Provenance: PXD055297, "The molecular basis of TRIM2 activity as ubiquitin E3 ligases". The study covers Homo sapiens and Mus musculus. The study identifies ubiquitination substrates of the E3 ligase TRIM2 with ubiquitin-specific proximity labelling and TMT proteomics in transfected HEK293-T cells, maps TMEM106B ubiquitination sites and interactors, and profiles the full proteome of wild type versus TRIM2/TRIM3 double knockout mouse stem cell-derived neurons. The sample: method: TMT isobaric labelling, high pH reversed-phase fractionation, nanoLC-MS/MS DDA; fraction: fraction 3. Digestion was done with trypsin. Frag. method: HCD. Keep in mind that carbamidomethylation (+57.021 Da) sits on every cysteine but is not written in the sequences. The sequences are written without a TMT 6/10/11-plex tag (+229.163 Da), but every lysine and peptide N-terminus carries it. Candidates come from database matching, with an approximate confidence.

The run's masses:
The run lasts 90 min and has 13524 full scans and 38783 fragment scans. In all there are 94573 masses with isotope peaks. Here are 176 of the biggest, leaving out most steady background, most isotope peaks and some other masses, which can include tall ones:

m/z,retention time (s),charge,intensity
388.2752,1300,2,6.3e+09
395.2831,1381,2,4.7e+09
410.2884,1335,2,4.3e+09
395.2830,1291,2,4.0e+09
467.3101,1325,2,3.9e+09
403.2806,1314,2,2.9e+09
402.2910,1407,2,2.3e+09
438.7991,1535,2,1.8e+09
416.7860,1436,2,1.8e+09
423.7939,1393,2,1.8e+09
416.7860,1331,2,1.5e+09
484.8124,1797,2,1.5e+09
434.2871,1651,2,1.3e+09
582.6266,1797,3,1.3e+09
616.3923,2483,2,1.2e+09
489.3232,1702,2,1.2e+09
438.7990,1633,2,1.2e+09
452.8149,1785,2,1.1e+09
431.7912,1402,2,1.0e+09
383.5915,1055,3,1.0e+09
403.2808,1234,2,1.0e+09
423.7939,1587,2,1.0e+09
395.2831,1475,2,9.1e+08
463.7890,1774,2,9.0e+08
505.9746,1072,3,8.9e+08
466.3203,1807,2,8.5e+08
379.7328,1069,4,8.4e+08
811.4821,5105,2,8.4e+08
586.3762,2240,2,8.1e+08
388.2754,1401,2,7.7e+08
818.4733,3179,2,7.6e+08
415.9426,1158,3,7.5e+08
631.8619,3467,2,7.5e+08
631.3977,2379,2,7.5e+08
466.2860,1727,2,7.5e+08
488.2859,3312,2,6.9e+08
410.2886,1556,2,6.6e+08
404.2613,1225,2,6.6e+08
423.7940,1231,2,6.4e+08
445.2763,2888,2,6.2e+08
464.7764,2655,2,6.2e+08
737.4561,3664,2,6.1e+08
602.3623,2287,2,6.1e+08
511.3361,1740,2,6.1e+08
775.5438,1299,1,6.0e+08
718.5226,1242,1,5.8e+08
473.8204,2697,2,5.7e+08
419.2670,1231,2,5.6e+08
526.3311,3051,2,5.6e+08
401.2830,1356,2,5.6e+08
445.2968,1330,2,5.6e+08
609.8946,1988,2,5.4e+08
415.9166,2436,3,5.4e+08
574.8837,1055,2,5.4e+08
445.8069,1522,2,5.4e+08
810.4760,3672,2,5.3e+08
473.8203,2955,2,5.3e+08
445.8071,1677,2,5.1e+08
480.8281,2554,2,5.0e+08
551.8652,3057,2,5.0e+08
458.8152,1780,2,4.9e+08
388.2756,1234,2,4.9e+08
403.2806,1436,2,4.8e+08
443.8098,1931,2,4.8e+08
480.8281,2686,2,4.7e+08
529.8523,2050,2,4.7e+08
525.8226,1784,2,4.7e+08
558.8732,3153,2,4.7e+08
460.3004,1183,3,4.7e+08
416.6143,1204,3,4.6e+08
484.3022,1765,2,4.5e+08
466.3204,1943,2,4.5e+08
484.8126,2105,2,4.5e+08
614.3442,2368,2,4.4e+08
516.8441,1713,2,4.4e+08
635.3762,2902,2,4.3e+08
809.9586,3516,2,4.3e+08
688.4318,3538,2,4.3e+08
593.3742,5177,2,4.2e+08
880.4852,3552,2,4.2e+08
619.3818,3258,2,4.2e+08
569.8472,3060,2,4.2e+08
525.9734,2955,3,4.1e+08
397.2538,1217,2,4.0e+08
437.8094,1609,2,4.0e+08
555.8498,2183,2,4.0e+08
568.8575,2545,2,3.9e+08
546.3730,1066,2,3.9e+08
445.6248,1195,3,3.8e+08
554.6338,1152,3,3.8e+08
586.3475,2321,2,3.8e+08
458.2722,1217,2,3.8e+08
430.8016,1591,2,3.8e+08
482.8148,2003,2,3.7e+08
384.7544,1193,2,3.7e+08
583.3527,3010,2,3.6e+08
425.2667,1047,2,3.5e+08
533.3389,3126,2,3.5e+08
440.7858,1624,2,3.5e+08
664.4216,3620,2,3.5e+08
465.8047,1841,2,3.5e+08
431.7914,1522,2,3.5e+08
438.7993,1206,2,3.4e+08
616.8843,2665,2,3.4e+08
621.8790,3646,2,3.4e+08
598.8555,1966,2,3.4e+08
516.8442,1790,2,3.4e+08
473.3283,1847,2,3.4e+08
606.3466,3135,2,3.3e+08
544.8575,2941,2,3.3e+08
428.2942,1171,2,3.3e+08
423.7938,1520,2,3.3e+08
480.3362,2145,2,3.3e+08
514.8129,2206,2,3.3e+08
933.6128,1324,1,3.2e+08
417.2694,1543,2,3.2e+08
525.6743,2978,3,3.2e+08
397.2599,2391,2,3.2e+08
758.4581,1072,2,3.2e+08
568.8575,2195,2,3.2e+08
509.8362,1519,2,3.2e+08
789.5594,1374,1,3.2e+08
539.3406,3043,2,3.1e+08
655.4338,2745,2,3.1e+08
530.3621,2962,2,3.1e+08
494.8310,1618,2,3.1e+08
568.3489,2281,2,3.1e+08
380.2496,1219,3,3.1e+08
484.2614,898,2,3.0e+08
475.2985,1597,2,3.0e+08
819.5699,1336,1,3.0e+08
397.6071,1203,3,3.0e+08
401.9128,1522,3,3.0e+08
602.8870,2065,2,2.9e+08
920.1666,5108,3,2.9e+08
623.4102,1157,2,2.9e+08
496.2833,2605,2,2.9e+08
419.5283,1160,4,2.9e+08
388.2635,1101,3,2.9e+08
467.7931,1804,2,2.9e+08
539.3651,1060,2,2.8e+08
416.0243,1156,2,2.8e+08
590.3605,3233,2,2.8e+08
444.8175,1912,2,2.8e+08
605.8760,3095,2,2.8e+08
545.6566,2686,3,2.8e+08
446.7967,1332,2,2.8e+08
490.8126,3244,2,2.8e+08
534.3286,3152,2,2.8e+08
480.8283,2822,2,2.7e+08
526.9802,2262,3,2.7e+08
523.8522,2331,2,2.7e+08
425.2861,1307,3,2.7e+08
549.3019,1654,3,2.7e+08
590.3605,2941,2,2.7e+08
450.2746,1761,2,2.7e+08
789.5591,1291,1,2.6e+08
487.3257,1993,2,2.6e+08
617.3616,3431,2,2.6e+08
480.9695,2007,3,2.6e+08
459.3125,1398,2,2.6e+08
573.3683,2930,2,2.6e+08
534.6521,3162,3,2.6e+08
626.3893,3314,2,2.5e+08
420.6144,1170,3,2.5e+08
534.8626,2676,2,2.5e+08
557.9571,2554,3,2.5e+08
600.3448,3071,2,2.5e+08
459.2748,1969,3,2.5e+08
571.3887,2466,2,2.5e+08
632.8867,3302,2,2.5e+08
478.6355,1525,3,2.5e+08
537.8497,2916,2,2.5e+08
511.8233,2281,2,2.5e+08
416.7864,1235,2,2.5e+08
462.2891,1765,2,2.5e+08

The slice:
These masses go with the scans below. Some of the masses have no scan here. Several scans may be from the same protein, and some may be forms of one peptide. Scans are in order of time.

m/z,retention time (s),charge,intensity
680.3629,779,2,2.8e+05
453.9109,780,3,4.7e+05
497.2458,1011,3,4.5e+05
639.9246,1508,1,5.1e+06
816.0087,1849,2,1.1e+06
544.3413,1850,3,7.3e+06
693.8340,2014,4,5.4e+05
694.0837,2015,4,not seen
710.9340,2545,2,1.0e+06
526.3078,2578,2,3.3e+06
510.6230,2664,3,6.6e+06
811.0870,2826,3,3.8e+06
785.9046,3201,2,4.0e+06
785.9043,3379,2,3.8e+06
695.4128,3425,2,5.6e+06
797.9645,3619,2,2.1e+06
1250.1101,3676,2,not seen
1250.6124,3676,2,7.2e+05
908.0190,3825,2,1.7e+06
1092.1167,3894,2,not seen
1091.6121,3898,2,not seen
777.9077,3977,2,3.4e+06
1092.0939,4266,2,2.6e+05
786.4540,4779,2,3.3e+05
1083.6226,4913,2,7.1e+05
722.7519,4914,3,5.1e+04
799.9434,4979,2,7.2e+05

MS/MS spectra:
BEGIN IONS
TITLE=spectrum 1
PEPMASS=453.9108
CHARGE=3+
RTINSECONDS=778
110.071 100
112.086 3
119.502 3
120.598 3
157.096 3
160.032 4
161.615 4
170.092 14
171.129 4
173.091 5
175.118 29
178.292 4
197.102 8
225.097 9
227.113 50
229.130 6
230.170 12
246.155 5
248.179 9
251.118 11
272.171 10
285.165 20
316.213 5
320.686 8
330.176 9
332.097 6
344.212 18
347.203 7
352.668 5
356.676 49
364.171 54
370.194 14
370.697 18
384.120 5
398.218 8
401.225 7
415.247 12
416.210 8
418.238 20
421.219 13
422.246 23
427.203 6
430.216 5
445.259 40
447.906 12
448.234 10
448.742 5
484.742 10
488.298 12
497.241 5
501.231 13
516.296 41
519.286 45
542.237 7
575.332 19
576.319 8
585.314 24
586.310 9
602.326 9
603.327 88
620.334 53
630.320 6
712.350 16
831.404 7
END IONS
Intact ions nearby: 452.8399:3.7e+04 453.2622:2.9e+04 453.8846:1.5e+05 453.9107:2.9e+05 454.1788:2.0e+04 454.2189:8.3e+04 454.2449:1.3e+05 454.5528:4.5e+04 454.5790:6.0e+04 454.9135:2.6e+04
Fragment ions: H immonium at 110.07, b4 at 603.33, y6 at 620.33, y5 at 519.29, b3 at 516.30, b2 at 445.26, y1 at 175.12, b4-H2O at 585.31, y4 at 418.24, a4 at 575.33, b1 at 344.21, b5++ at 370.70, y7-H2O++ at 370.19, b6++ at 421.22, intact tag at 230.17, a3 at 488.30, precursor-H2O+++ at 447.91, precursor-NH3+++ at 448.23, y6-H2O at 602.33, y3-NH3 at 330.18, internal SH at 225.10, internal SH-CO at 197.10, y3 at 347.20, y2-NH3 at 229.13, y2 at 246.16, internal TA at 173.09, a1 at 316.21, R-NH3 immonium at 112.09
Top hit: NTASHTTATAR
ID confidence: firm

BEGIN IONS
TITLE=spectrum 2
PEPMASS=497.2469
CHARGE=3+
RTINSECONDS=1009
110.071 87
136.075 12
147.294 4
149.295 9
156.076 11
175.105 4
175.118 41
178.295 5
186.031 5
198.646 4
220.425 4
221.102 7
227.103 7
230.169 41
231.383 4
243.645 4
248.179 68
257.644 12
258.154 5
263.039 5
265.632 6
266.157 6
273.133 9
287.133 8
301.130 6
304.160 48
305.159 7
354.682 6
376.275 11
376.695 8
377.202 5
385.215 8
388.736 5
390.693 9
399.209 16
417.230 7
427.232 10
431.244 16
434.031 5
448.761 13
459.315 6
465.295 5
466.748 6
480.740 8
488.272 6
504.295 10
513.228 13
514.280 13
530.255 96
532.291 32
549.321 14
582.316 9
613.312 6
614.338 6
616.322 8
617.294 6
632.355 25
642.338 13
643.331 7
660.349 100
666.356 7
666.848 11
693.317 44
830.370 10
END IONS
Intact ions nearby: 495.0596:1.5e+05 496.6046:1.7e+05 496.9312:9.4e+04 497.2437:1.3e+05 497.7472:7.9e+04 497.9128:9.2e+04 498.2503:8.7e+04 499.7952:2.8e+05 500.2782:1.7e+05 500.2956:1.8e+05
Fragment ions: b5 at 660.35, y4 at 530.26, H immonium at 110.07, y2 at 304.16, y5 at 693.32, intact tag at 230.17, y1 at 175.12, b4 at 532.29, a5 at 632.36, b3 at 431.24, b6++ at 399.21, y4-NH3 at 513.23, b4-H2O at 514.28, b5-H2O at 642.34, Y immonium at 136.08, a4 at 504.30, y6 at 830.37, internal HY-CO at 273.13, b6-NH3++ at 390.69, y2-NH3 at 287.13, b7++ at 480.74, internal PE at 227.10, internal HY at 301.13, y4++ at 265.63
Top hit: GSGTQHYPEER
ID confidence: firm

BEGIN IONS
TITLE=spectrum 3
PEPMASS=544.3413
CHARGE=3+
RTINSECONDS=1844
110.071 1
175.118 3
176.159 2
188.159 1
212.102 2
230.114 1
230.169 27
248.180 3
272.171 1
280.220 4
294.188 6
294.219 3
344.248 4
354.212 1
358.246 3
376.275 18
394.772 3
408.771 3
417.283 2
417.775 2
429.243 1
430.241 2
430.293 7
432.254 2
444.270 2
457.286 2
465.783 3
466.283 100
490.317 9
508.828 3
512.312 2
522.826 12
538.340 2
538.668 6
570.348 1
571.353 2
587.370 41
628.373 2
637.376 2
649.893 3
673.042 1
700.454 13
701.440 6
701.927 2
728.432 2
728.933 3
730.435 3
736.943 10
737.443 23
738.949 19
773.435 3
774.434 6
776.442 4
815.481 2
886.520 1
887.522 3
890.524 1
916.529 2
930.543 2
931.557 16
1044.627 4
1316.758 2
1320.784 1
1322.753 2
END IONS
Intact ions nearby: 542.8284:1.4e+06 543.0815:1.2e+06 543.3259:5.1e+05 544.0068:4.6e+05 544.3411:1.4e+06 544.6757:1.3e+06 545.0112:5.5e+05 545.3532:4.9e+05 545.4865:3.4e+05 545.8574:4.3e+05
Fragment ions: b4++ at 466.28, y3 at 587.37, intact tag at 230.17, y1 at 376.28, b4 at 931.56, y4 at 700.45, b5++ at 522.83, y2 at 490.32, precursor-NH3+++ at 538.67, y3++ at 294.19, b3++ at 408.77, b2++ at 358.25, b1++ at 294.22, y5 at 815.48, b6++ at 571.35, b7++ at 628.37, precursor-H2O+++ at 538.34, internal PN at 212.10, y6 at 916.53, y3-NH3 at 570.35, internal QT at 230.11
Top hit: KQTDIPNK
ID confidence: firm

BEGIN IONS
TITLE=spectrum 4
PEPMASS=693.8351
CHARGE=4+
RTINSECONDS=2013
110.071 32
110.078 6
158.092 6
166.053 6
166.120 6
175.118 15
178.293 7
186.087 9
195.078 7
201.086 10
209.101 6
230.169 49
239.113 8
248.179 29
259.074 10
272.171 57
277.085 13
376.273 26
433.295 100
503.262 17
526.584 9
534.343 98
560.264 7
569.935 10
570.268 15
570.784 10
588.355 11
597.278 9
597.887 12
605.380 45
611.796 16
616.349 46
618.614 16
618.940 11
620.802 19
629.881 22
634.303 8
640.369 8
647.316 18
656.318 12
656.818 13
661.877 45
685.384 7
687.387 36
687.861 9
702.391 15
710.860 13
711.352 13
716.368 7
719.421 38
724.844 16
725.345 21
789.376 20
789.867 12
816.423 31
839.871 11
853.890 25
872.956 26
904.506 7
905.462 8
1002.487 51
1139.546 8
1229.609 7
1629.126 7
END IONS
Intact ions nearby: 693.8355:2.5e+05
Fragment ions: y2 at 433.30, y3 at 534.34, b8 at 1002.49, intact tag at 230.17, b4 at 616.35, y4 at 605.38, y5 at 719.42, b5 at 687.39, H immonium at 110.07, b6 at 816.42, y1 at 376.27, b14++ at 853.89, b12++ isotope at 725.35, b13++ at 789.38, b10++ at 620.80, b11-H2O++ at 647.32, b3 at 503.26, b10-H2O++ at 611.80, b15+++ at 618.61, b12++ at 724.84, y5-NH3 at 702.39, internal EM(+15.99) at 277.09, b11++ isotope at 656.82, b11++ at 656.32, y4-NH3 at 588.36, internal EM(+15.99)-H2O at 259.07, internal AE at 201.09, b13+++ at 526.58, internal AN at 186.09, internal HT at 239.11, b9 at 1139.55, internal AH at 209.10, internal AN-CO at 158.09
Top hit: EGSLAEADHTAHEEM(+15.99)EANATGK
ID confidence: firm

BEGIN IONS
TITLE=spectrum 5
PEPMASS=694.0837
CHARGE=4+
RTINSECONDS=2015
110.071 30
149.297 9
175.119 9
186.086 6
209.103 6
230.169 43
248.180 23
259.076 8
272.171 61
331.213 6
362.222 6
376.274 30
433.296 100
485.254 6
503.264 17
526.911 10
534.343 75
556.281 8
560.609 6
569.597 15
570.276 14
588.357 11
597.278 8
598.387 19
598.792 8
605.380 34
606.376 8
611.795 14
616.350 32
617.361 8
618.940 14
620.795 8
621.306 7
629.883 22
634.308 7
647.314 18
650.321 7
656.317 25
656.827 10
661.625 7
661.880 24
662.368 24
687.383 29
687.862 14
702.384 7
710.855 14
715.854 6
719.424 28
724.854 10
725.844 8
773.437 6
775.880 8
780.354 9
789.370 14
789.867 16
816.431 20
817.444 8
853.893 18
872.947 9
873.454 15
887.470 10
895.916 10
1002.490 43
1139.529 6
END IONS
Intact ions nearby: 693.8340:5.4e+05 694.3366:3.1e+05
Fragment ions: y2 at 433.30, y3 at 534.34, intact tag at 230.17, b8 at 1002.49, y4 at 605.38, b4 at 616.35, y1 at 376.27, H immonium at 110.07, b5 at 687.38, y5 at 719.42, b11++ at 656.32, b6 at 816.43, b11-H2O++ at 647.31, b14++ at 853.89, b3 at 503.26, b13++ isotope at 789.87, b14+++ at 569.60, b13++ at 789.37, b10-H2O++ at 611.80, b9++ at 570.28, y4-NH3 at 588.36, b12++ at 724.85, b7 at 887.47, b10++ at 620.80, b16+++ at 661.63, b3-H2O at 485.25, y6-NH3 at 773.44, internal AH at 209.10, internal AN at 186.09, a1 at 331.21
Top hit: EGSLAEADHTAHEEM(+15.99)EANATGK picked at isotope +1
ID confidence: firm

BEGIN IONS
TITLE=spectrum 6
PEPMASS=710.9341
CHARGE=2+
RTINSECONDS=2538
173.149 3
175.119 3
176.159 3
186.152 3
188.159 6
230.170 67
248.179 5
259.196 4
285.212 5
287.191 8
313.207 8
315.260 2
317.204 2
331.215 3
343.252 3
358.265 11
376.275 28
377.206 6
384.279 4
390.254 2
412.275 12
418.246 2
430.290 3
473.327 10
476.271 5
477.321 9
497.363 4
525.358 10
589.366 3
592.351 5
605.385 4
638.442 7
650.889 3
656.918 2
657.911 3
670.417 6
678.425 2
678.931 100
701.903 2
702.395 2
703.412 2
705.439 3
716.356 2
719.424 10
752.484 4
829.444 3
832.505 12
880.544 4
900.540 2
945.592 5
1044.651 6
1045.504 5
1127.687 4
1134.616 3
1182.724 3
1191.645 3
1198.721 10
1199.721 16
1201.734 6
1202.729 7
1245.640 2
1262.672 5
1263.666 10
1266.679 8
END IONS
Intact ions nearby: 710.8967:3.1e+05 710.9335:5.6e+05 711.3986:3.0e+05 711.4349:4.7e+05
Fragment ions: precursor-CH4SO++ at 678.93, intact tag at 230.17, y1 at 376.28, b2-CH4SO at 412.28, y5 at 832.51, y1-H2O at 358.27, y4 at 719.42, b3-CH4SO at 525.36, y2 at 477.32, b4-CH4SO at 638.44, b1 at 377.21, y7 at 1044.65, b2 at 476.27, y6 at 945.59, b5-CH4SO at 752.48, b6-CH4SO at 880.54, y3 at 605.39, b3 at 589.37, y4-NH3 at 702.40
Top hit: M(+15.99)VILNQTK
ID confidence: firm

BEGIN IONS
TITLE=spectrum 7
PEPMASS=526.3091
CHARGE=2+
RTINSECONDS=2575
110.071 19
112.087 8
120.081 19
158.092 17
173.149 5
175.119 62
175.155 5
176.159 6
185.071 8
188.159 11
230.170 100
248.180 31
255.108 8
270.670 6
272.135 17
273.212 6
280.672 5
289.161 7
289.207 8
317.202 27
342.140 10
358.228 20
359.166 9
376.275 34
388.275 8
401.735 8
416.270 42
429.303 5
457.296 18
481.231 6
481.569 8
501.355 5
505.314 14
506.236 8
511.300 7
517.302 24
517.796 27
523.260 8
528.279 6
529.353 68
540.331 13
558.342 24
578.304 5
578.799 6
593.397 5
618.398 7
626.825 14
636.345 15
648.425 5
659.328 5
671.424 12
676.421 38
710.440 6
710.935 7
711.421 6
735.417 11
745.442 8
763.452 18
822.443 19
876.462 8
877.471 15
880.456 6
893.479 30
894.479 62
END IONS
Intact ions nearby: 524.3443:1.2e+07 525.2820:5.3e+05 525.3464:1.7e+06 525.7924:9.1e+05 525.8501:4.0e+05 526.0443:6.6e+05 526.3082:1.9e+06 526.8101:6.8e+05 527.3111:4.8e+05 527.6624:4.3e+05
Fragment ions: intact tag at 230.17, b3 at 529.35, y1 at 175.12, b2 at 416.27, b4 at 676.42, b1 at 317.20, precursor-NH3++ at 517.80, precursor-H2O++ at 517.30, F immonium at 120.08, b5 at 763.45, y2-NH3 at 272.14, y1-NH3 at 158.09, y5 at 636.35, y6 at 735.42, y3-NH3 at 359.17, R-NH3 immonium at 112.09, a2 at 388.28, y4 at 523.26, a1 at 289.21, b5-H2O at 745.44, y4-NH3 at 506.24, y2 at 289.16, a3 at 501.36, a4 at 648.43
Top hit: SVLFSNR
ID confidence: firm

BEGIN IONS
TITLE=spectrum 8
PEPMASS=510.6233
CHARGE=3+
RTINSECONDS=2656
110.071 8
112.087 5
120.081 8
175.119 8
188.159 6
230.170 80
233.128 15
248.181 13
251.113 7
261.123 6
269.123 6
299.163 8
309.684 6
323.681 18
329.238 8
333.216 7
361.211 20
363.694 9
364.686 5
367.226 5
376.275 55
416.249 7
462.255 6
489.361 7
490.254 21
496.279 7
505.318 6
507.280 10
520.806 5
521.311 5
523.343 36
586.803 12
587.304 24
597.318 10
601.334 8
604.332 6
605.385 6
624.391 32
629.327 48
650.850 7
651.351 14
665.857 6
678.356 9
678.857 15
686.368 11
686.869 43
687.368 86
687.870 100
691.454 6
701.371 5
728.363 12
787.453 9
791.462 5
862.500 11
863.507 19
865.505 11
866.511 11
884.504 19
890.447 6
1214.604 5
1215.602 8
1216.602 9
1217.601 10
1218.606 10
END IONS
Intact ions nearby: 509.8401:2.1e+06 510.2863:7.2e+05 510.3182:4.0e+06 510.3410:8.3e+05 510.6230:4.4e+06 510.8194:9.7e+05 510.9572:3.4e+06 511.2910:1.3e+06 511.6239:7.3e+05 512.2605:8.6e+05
Fragment ions: intact tag at 230.17, y1 at 376.28, b3-NH3 at 629.33, y2 at 523.34, y3 at 624.39, b2 at 490.25, b1 at 361.21, y5 at 884.50, b3++ at 323.68, b4-NH3++ at 363.69, y4 at 787.45, F immonium at 120.08, a1 at 333.22, a2 at 462.26, y6++ isotope at 521.31, R-NH3 immonium at 112.09, y6++ at 520.81
Top hit: MERPYTFK
ID confidence: firm

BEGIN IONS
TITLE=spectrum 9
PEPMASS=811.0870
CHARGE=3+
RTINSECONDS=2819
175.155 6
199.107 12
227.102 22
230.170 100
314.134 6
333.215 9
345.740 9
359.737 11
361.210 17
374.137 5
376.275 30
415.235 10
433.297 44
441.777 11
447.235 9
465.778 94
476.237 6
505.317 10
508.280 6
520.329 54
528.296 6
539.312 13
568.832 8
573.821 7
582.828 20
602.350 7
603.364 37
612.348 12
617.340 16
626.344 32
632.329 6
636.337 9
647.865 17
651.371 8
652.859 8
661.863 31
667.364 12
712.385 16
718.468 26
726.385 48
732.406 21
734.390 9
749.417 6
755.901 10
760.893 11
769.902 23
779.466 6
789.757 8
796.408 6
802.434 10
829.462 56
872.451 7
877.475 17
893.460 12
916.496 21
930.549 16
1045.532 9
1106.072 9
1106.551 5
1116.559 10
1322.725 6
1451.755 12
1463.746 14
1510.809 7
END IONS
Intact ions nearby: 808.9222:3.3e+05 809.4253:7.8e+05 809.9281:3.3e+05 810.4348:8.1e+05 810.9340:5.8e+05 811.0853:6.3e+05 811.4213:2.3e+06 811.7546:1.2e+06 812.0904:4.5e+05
Fragment ions: intact tag at 230.17, b4++ at 465.78, y6-CH4SO at 829.46, y3 at 520.33, b9++ at 726.39, y2 at 433.30, y4-CH4SO at 603.36, b7++ at 626.34, b8++ at 661.86, y1 at 376.28, b2 at 718.47, b10++ at 769.90, internal PE at 227.10, y7-CH4SO at 916.50, y5-CH4SO at 732.41, b6++ at 582.83, b1 at 361.21, b4 at 930.55, b7-H2O++ at 617.34, b5++ at 539.31, y6 at 893.46, y4 at 667.36, b9 at 1451.76, internal PE-CO at 199.11, b10-H2O++ at 760.89, b2++ at 359.74, y6-CH4SO++ at 415.24, y6++ at 447.24, a1 at 333.22, y8-CH4SO at 1045.53, b8-H2O++ at 652.86, precursor-CH4SO+++ at 789.76, b6-H2O++ at 573.82, y5 at 796.41, b8 at 1322.73, internal ESP at 314.13, internal PEM(+15.99) at 374.14
Top hit: MKPDFSSAESPEM(+15.99)SGK
ID confidence: firm

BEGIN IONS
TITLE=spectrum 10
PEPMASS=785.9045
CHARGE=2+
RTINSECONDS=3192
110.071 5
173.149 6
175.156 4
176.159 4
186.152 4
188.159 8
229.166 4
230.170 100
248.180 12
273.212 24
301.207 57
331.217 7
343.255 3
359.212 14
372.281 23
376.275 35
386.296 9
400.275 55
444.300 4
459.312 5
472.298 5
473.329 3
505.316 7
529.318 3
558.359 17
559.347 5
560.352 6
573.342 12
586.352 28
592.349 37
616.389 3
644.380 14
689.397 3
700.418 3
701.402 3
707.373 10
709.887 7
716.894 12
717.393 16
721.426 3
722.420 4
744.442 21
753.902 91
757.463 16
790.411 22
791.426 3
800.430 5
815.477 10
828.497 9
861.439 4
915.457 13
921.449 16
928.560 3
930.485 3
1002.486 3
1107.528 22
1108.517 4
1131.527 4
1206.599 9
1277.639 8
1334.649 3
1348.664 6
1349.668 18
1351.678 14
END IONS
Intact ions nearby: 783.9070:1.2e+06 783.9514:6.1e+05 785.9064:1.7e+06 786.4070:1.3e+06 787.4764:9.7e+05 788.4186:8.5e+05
Fragment ions: intact tag at 230.17, precursor-CH4SO++ at 753.90, b1 at 301.21, b2 at 400.28, y3 at 592.35, y1 at 376.28, b3 at 586.35, a1 at 273.21, a2 at 372.28, y7-CH4SO at 1107.53, y5-CH4SO at 790.41, a3 at 558.36, y6-CH4SO at 921.45, b4 at 717.39, b6-CH4SO at 915.46, y4 at 707.37, y8-CH4SO at 1206.60, y2 at 505.32, b5-CH4SO at 800.43, b8-CH4SO at 1131.53, a4 at 689.40, b7-CH4SO at 1002.49
Top hit: AVWMM(+15.99)DSEK
ID confidence: firm

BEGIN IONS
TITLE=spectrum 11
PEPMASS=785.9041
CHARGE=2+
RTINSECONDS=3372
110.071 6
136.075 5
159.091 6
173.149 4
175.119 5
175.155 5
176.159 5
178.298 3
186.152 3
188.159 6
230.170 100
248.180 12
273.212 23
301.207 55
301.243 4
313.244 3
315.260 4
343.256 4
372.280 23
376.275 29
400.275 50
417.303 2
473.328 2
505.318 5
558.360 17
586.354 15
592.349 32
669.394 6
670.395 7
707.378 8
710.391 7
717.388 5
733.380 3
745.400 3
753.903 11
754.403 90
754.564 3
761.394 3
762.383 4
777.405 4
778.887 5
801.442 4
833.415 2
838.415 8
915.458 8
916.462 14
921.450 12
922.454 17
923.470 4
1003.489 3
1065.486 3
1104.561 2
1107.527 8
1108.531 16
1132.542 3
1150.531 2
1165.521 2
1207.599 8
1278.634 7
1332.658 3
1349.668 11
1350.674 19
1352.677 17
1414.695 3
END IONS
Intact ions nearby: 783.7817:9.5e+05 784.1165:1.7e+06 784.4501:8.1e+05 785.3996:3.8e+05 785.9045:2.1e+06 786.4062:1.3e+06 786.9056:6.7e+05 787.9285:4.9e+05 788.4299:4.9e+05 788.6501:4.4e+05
Same precursor as scan 10, but 3 min later. A modification may sit on another residue here, which would move the fragments between the two sites. The peaks in common include scan 10's b1, b2, b3, y1, y2, y3 and y4.
Fragment ions: intact tag at 230.17, b1 at 301.21, b2 at 400.28, y3 at 592.35, y1 at 376.28, a2 at 372.28, a1 at 273.21, a3 at 558.36, b3 at 586.35, y6-CH4SO at 921.45, precursor-CH4SO++ at 753.90, y4 at 707.38, b6-CH4SO at 915.46, y7-CH4SO at 1107.53, y5 at 838.42, b4-CH4SO at 669.39, W immonium at 159.09, y2 at 505.32
Top hit: AVWM(+15.99)MDSEK
ID confidence: good
Competing matches: AVWMM(+15.99)DSEK - speculative
Positional isomers that this scan does not fully resolve.

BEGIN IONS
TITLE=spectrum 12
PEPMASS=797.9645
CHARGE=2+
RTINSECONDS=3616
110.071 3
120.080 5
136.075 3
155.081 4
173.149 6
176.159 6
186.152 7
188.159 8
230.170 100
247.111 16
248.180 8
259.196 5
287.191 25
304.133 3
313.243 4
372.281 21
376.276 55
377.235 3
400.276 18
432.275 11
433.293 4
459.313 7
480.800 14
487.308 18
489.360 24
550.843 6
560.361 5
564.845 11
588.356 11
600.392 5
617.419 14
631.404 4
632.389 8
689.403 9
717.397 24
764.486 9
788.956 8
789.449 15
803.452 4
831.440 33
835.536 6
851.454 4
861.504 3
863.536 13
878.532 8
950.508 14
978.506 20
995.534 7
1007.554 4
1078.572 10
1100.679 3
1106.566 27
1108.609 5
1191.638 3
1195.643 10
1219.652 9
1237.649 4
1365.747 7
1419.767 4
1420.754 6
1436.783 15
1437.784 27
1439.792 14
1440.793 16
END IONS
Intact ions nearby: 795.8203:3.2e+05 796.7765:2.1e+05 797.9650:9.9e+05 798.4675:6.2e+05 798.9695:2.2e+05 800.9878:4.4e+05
Fragment ions: intact tag at 230.17, y1 at 376.28, b6 at 831.44, b8 at 1106.57, b1 at 287.19, y2 at 489.36, b5 at 717.40, a2 at 372.28, b7 at 978.51, b3 at 487.31, b2 at 400.28, precursor-NH3++ at 789.45, y3 at 617.42, a7 at 950.51, b4 at 588.36, a8 at 1078.57, y8 at 1195.64, y4 at 764.49, b9 at 1219.65, a5 at 689.40, y5 at 878.53, precursor-H2O++ at 788.96, a3 at 459.31, y3-NH3 at 600.39, a4 at 560.36, F immonium at 120.08, a1 at 259.20, y5-NH3 at 861.50
Top hit: GLSTENFQIK
ID confidence: firm

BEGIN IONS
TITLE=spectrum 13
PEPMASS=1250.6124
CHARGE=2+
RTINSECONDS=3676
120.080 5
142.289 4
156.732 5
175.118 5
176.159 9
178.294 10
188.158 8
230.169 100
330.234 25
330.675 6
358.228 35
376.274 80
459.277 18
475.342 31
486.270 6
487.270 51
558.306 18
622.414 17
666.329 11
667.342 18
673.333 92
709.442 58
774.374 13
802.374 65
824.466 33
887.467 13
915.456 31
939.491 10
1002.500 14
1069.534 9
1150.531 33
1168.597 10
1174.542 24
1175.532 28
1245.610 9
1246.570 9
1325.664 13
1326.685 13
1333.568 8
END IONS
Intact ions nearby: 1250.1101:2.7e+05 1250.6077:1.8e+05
Fragment ions: intact tag at 230.17, b4 at 673.33, y1 at 376.27, b5 at 802.37, y4 at 709.44, b2 at 487.27, b1 at 358.23, y5 at 824.47, y2 at 475.34, b6 at 915.46, a1 at 330.23, b9 at 1174.54, a2 at 459.28, b3 at 558.31, y3 at 622.41, b7 at 1002.50, a6 at 887.47, y10 at 1325.66, y6 at 939.49, F immonium at 120.08
Top hit: QEADELSGDASVEDDSFVK picked at isotope +1
ID confidence: firm

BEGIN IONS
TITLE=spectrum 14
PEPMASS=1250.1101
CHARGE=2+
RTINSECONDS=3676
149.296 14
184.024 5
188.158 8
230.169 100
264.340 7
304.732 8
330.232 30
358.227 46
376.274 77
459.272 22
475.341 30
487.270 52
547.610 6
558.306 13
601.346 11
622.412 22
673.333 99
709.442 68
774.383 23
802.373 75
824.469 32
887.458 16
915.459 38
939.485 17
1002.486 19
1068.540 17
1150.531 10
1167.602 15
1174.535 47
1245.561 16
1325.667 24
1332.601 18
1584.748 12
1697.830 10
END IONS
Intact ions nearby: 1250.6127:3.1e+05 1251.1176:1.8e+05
Fragment ions: intact tag at 230.17, b4 at 673.33, y1 at 376.27, b5 at 802.37, y4 at 709.44, b2 at 487.27, b9 at 1174.54, b1 at 358.23, b6 at 915.46, y5 at 824.47, y2 at 475.34, a1 at 330.23, y10 at 1325.67, a5 at 774.38, a2 at 459.27, y3 at 622.41, b7 at 1002.49, b11 at 1332.60, y6 at 939.49, y7 at 1068.54, a6 at 887.46, b10 at 1245.56, y8 at 1167.60, b3 at 558.31, y13 at 1584.75, y14 at 1697.83
Top hit: QEADELSGDASVEDDSFVK
ID confidence: firm

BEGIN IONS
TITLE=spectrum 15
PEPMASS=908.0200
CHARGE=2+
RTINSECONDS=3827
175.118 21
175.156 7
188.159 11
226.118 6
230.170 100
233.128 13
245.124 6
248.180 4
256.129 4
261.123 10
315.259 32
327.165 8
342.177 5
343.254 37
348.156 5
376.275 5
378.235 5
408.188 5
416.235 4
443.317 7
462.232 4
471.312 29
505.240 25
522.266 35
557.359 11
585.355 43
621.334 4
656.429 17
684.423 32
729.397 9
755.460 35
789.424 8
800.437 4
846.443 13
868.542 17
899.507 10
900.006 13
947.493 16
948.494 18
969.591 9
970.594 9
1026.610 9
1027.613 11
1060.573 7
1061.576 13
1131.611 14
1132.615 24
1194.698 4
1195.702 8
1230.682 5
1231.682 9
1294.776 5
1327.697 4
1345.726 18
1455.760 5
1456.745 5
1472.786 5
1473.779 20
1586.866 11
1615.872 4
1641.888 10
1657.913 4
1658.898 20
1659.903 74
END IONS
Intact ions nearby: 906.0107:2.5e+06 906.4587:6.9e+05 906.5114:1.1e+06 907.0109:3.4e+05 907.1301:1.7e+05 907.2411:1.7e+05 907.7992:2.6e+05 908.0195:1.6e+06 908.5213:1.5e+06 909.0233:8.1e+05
Fragment ions: intact tag at 230.17, b3 at 585.36, b1 at 343.25, b5 at 755.46, y4 at 522.27, a1 at 315.26, b4 at 684.42, b2 at 471.31, y4-NH3 at 505.24, y1 at 175.12, y9 isotope at 948.49, a4 at 656.43, b6 at 868.54, y9 at 947.49, y11 at 1131.61, internal PY-CO at 233.13, precursor-NH3++ isotope at 900.01, y8 at 846.44, a3 at 557.36, precursor-NH3++ at 899.51, internal PY at 261.12, b7 isotope at 970.59, b7 at 969.59, b8 at 1026.61, y7 at 789.42, internal TGPA at 327.17, y10 at 1060.57, a2 at 443.32, y2-NH3 at 245.12, internal GPA at 226.12, y14 at 1472.79, y12 at 1230.68, y3-NH3 at 408.19, y14-NH3 at 1455.76, internal QNV at 342.18, internal PYS at 348.16, b10 at 1194.70, internal TGP at 256.13, y5 at 621.33, y13-NH3 at 1327.70
Top hit: LQNVAITGPAVPYSR
ID confidence: firm

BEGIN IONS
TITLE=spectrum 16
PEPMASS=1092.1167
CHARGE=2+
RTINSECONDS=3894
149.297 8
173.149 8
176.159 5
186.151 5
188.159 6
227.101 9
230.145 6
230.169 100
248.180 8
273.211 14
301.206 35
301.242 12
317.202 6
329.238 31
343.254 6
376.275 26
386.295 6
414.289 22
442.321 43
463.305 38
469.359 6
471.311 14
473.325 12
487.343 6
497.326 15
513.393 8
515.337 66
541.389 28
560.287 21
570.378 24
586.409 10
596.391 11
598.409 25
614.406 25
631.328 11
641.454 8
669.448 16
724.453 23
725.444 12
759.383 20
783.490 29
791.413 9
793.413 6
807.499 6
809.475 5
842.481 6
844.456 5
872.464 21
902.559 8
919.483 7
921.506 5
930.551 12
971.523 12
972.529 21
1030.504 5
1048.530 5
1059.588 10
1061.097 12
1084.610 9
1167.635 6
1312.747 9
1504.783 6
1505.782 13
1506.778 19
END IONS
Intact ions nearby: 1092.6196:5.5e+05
Fragment ions: intact tag at 230.17, y1 at 376.28, y3 at 570.38, y5 at 724.45, b7 isotope at 972.53, b3 at 560.29, b6 at 872.46, b5 at 759.38, y2 at 473.33, b7 at 971.52, b4 at 631.33, b8 at 1084.61, b1 at 317.20
Top hit: SQDAQLVLLNM(+15.99)PGPPK picked at isotope +1
ID confidence: fair
Competing matches: SQDAQLVLLN(+0.98)M(+15.99)PGPPK - speculative
Deamidation and a 13C precursor both add about 1 Da.

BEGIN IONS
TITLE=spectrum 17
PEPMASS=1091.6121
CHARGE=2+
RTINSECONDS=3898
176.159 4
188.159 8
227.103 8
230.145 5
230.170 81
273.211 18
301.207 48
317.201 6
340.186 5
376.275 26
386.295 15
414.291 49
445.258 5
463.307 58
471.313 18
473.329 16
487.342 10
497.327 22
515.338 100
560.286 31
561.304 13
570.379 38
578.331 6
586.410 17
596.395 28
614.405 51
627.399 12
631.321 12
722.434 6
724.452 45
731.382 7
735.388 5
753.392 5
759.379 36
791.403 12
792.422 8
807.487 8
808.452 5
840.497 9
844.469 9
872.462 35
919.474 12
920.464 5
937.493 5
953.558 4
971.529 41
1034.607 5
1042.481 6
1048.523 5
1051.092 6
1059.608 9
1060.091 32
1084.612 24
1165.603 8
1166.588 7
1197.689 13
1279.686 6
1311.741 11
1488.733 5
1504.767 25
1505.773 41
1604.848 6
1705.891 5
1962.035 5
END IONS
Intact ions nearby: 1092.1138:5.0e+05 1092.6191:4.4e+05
Fragment ions: intact tag at 230.17, y5 at 724.45, b7 at 971.53, y3 at 570.38, b5 at 759.38, b6 at 872.46, b3 at 560.29, y1 at 376.28, b8 at 1084.61, y2 at 473.33, b9 at 1197.69, y4 at 627.40, b4 at 631.32, b10 at 1311.74, a6 at 844.47, precursor-CH4SO++ at 1059.61, y6-CH4SO at 807.49, a5 at 731.38, b1 at 317.20, b2 at 445.26, y8-CH4SO at 1034.61
Top hit: SQDAQLVLLNM(+15.99)PGPPK
ID confidence: good

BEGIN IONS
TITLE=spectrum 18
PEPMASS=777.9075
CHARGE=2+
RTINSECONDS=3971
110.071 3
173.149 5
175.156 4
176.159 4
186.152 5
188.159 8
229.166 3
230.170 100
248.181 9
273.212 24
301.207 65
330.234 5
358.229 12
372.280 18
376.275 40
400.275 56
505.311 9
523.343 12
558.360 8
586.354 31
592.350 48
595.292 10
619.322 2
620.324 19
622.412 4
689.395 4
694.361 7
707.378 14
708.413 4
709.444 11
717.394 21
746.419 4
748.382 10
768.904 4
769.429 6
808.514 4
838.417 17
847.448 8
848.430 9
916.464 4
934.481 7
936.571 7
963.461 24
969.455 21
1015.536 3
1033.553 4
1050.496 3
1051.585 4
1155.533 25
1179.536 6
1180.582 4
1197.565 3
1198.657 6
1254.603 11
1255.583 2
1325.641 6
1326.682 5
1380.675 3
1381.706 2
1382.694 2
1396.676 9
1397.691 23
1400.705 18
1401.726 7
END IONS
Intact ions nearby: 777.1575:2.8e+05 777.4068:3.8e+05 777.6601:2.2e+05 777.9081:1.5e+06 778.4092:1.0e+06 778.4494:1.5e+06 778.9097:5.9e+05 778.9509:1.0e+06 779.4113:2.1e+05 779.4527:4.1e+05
Compared with scan 11, this peptide measures about 15.99 Da lighter. Shared peaks include scan 11's b1, b2, b3, y1, y3, y4 and y5.
Fragment ions: intact tag at 230.17, b1 at 301.21, b2 at 400.28, y3 at 592.35, y1 at 376.28, b3 at 586.35, y7 at 1155.53, b6 at 963.46, a1 at 273.21, y6 at 969.46, b4 at 717.39, a2 at 372.28, y5 at 838.42, y4 at 707.38, y8 at 1254.60, b5 at 848.43, a3 at 558.36, b8 at 1179.54, a4 at 689.40, precursor-H2O++ at 768.90, b7 at 1050.50
Top hit: AVWMMDSEK
ID confidence: firm
Probable second peptide in the scan: QFDQVSVFK, charge 2, m/z 778.45; its peaks: y2 at 523.34, b3 at 620.32, y3 at 622.41, y4 at 709.44, b4 at 748.38, y5 at 808.51, b5 at 847.45, b6 at 934.48, y6 at 936.57, b7 at 1033.55, y8 at 1198.66

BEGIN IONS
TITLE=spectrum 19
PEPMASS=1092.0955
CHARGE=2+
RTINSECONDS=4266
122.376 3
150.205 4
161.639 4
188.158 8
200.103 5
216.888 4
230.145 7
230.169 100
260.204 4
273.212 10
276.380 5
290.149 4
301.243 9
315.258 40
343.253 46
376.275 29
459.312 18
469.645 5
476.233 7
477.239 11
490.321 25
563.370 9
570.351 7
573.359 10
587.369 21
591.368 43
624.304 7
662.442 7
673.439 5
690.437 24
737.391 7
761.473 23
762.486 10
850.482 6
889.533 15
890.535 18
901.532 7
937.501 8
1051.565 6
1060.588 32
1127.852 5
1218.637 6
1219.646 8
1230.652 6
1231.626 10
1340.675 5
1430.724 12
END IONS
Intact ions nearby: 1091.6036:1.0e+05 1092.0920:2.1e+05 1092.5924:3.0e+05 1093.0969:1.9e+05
Fragment ions: intact tag at 230.17, b1 at 343.25, b3 at 591.37, a1 at 315.26, y1 at 376.28, b2 at 490.32, b4 at 690.44, b5 at 761.47, y3-CH4SO at 587.37, y2-CH4SO at 459.31, b6 at 889.53, b3-H2O at 573.36, a3 at 563.37, a4 at 662.44, y6-CH4SO at 901.53, y9-CH4SO at 1230.65, internal AQ at 200.10
Top hit: IFTVAQVDDNSIQM(+15.99)K
ID confidence: firm

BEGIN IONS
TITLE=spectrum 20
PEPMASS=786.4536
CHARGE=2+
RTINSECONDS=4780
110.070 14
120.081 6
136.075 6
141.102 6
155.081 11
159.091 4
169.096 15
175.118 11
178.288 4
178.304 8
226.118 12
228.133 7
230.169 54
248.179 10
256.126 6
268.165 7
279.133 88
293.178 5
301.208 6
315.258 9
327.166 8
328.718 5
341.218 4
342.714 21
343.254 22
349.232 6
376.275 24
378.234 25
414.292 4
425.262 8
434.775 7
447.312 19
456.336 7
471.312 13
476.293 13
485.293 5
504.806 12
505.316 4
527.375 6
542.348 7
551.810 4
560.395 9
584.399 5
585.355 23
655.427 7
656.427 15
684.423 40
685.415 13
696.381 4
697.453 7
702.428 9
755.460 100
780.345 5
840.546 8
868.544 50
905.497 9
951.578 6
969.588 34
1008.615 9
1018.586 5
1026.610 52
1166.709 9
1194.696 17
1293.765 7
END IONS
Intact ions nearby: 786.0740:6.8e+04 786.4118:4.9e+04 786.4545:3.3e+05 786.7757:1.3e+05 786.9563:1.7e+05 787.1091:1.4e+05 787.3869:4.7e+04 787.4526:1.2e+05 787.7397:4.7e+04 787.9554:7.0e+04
Compared with scan 15, this peptide measures about 243.13 Da lighter. Shared peaks include that scan's b2, b3, b4, b5, b6, b7, b8 and b10. Moved by the same mass: that scan's y4 to 279.13 (y2 here).
Fragment ions: b5 at 755.46, y2 at 279.13, intact tag at 230.17, b8 at 1026.61, b6 at 868.54, b4 at 684.42, b7 at 969.59, b3 at 585.36, b1 at 343.25, b10 at 1194.70, internal PA at 169.10, a4 at 656.43, b2 at 471.31, internal GPA at 226.12, internal GP at 155.08, a1 at 315.26, a10 at 1166.71, a6 at 840.55, internal TGPA at 327.17, internal PAV at 268.17, b11 at 1293.77, Y immonium at 136.08, internal TGP at 256.13, internal PA-CO at 141.10, b7-H2O at 951.58
Top hit: LQNVAITGPAVPY
ID confidence: firm

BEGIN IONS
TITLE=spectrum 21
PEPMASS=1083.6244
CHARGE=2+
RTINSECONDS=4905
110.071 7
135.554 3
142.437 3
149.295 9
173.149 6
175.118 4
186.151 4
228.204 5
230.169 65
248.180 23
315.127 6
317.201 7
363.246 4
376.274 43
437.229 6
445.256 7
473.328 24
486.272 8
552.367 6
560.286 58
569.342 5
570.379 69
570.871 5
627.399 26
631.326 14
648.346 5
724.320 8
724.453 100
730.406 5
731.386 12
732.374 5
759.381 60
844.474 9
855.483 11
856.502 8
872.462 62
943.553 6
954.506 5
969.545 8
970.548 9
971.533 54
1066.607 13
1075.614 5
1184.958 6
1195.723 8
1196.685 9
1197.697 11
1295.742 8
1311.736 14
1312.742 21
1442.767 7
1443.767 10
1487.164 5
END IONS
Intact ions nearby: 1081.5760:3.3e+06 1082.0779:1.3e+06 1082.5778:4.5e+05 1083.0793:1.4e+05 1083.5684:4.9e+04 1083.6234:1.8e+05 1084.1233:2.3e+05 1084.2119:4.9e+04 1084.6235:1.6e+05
Relative to scan 17, the neutral mass is about 15.98 Da lighter. The peaks in common include that scan's b7, b9, b10, y1, y2, y3, y4 and y5.
Fragment ions: y5 at 724.45, y3 at 570.38, intact tag at 230.17, b6 at 872.46, b5 at 759.38, b3 at 560.29, b7 at 971.53, y1 at 376.27, y4 at 627.40, y2 at 473.33, b10 isotope at 1312.74, b10 at 1311.74, b4 at 631.33, b8-H2O at 1066.61, a5 at 731.39, y6 at 855.48, b9 at 1197.70, b11 isotope at 1443.77, a6 at 844.47, y7 isotope at 970.55, y7 at 969.55, b11 at 1442.77, b1 at 317.20, b2 at 445.26, internal QDA at 315.13, y3-H2O at 552.37, b7-NH3 at 954.51
Top hit: SQDAQLVLLNMPGPPK
ID confidence: firm

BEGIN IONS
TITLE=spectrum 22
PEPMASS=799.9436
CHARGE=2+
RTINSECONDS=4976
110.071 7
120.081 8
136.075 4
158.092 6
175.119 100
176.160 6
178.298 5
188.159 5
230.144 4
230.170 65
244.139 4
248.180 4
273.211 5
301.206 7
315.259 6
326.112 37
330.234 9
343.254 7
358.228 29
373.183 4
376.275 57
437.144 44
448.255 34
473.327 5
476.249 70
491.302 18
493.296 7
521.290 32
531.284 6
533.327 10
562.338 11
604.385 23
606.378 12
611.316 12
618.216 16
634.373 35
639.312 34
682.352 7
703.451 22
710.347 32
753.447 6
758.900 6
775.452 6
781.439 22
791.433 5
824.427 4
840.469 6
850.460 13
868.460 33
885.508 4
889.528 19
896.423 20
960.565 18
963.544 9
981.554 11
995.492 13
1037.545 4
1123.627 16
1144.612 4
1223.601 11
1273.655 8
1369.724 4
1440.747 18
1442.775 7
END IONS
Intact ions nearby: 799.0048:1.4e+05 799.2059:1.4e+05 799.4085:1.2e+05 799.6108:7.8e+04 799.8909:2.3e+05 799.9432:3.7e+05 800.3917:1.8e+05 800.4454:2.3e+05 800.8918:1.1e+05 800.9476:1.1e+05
Fragment ions: intact tag at 230.17, y1 at 376.28, b8 at 1223.60, y3 at 562.34, b2 at 533.33, F immonium at 120.08, b1 at 343.25, a1 at 315.26, b4 at 775.45, precursor-NH3++ at 791.43, b6 at 1037.55, y5 at 824.43
Top hit: LW(+3.99)IEFDGEK
ID confidence: tentative

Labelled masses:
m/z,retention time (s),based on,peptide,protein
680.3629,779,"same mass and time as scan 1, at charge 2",NTASHTTATAR,Slc12a7
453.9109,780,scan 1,NTASHTTATAR,Slc12a7
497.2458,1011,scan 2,GSGTQHYPEER,Sltm
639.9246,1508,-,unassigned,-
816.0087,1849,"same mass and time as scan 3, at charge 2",KQTDIPNK,Nedd4
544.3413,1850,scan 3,KQTDIPNK,Nedd4
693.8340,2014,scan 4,EGSLAEADHTAHEEM(+15.99)EANATGK,Sltm
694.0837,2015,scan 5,EGSLAEADHTAHEEM(+15.99)EANATGK picked at isotope +1,Sltm
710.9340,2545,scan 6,M(+15.99)VILNQTK,Sltm
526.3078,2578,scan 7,SVLFSNR,Ttc1
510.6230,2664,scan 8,MERPYTFK,Nedd4 (or a close relative)
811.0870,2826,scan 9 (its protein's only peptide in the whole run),MKPDFSSAESPEM(+15.99)SGK,Dhrs1 (rests on one peptide)
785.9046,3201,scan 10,AVWMM(+15.99)DSEK,Nedd4
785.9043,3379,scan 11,AVWM(+15.99)MDSEK (site uncertain),Nedd4
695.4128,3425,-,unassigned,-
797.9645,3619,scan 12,GLSTENFQIK,Ttc1
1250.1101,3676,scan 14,QEADELSGDASVEDDSFVK,Sltm
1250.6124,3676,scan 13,QEADELSGDASVEDDSFVK picked at isotope +1,Sltm
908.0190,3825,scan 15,LQNVAITGPAVPYSR,Nedd4
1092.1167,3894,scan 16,SQDAQLVLLNM(+15.99)PGPPK picked at isotope +1 (uncertain),Slc12a7
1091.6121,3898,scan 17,SQDAQLVLLNM(+15.99)PGPPK,Slc12a7
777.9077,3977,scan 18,AVWMMDSEK,Nedd4
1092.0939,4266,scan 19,IFTVAQVDDNSIQM(+15.99)K,Slc12a7
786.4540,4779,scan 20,LQNVAITGPAVPY,Nedd4
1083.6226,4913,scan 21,SQDAQLVLLNMPGPPK,Slc12a7
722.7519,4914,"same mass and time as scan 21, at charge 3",SQDAQLVLLNMPGPPK,Slc12a7
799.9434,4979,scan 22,LW(+3.99)IEFDGEK (only a guess),"Nedd4, if the peptide is right"

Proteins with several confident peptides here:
- Scans 1, 16, 17, 19 and 21: 3 peptides of Solute carrier family 12 member 7 (Slc12a7, Q9WVL3). These scans cover residues 878-892, 957-967 and 1031-1046 of its 1083 residues.
- Scans 2, 4, 5, 6, 13 and 14: 4 peptides of SAFB-like transcription modulator (Sltm, Q8CH25). These scans cover residues 87-105, 215-236, 556-563 and 938-948 of its 1031 residues.
- Scans 3, 8, 10, 11, 15, 18 and 20: 5 peptides of E3 ubiquitin-protein ligase NEDD4 (Nedd4, P46935). These scans cover residues 179-186, 493-507, 522-529 and 798-806 of its 887 residues. 1 of the peptides could also come from a close relative. Scan 22 may belong here too.
- Scans 7 and 12: 2 peptides of Tetratricopeptide repeat protein 1 (Ttc1, Q91Z38). These scans cover residues 155-161 and 263-272 of its 292 residues.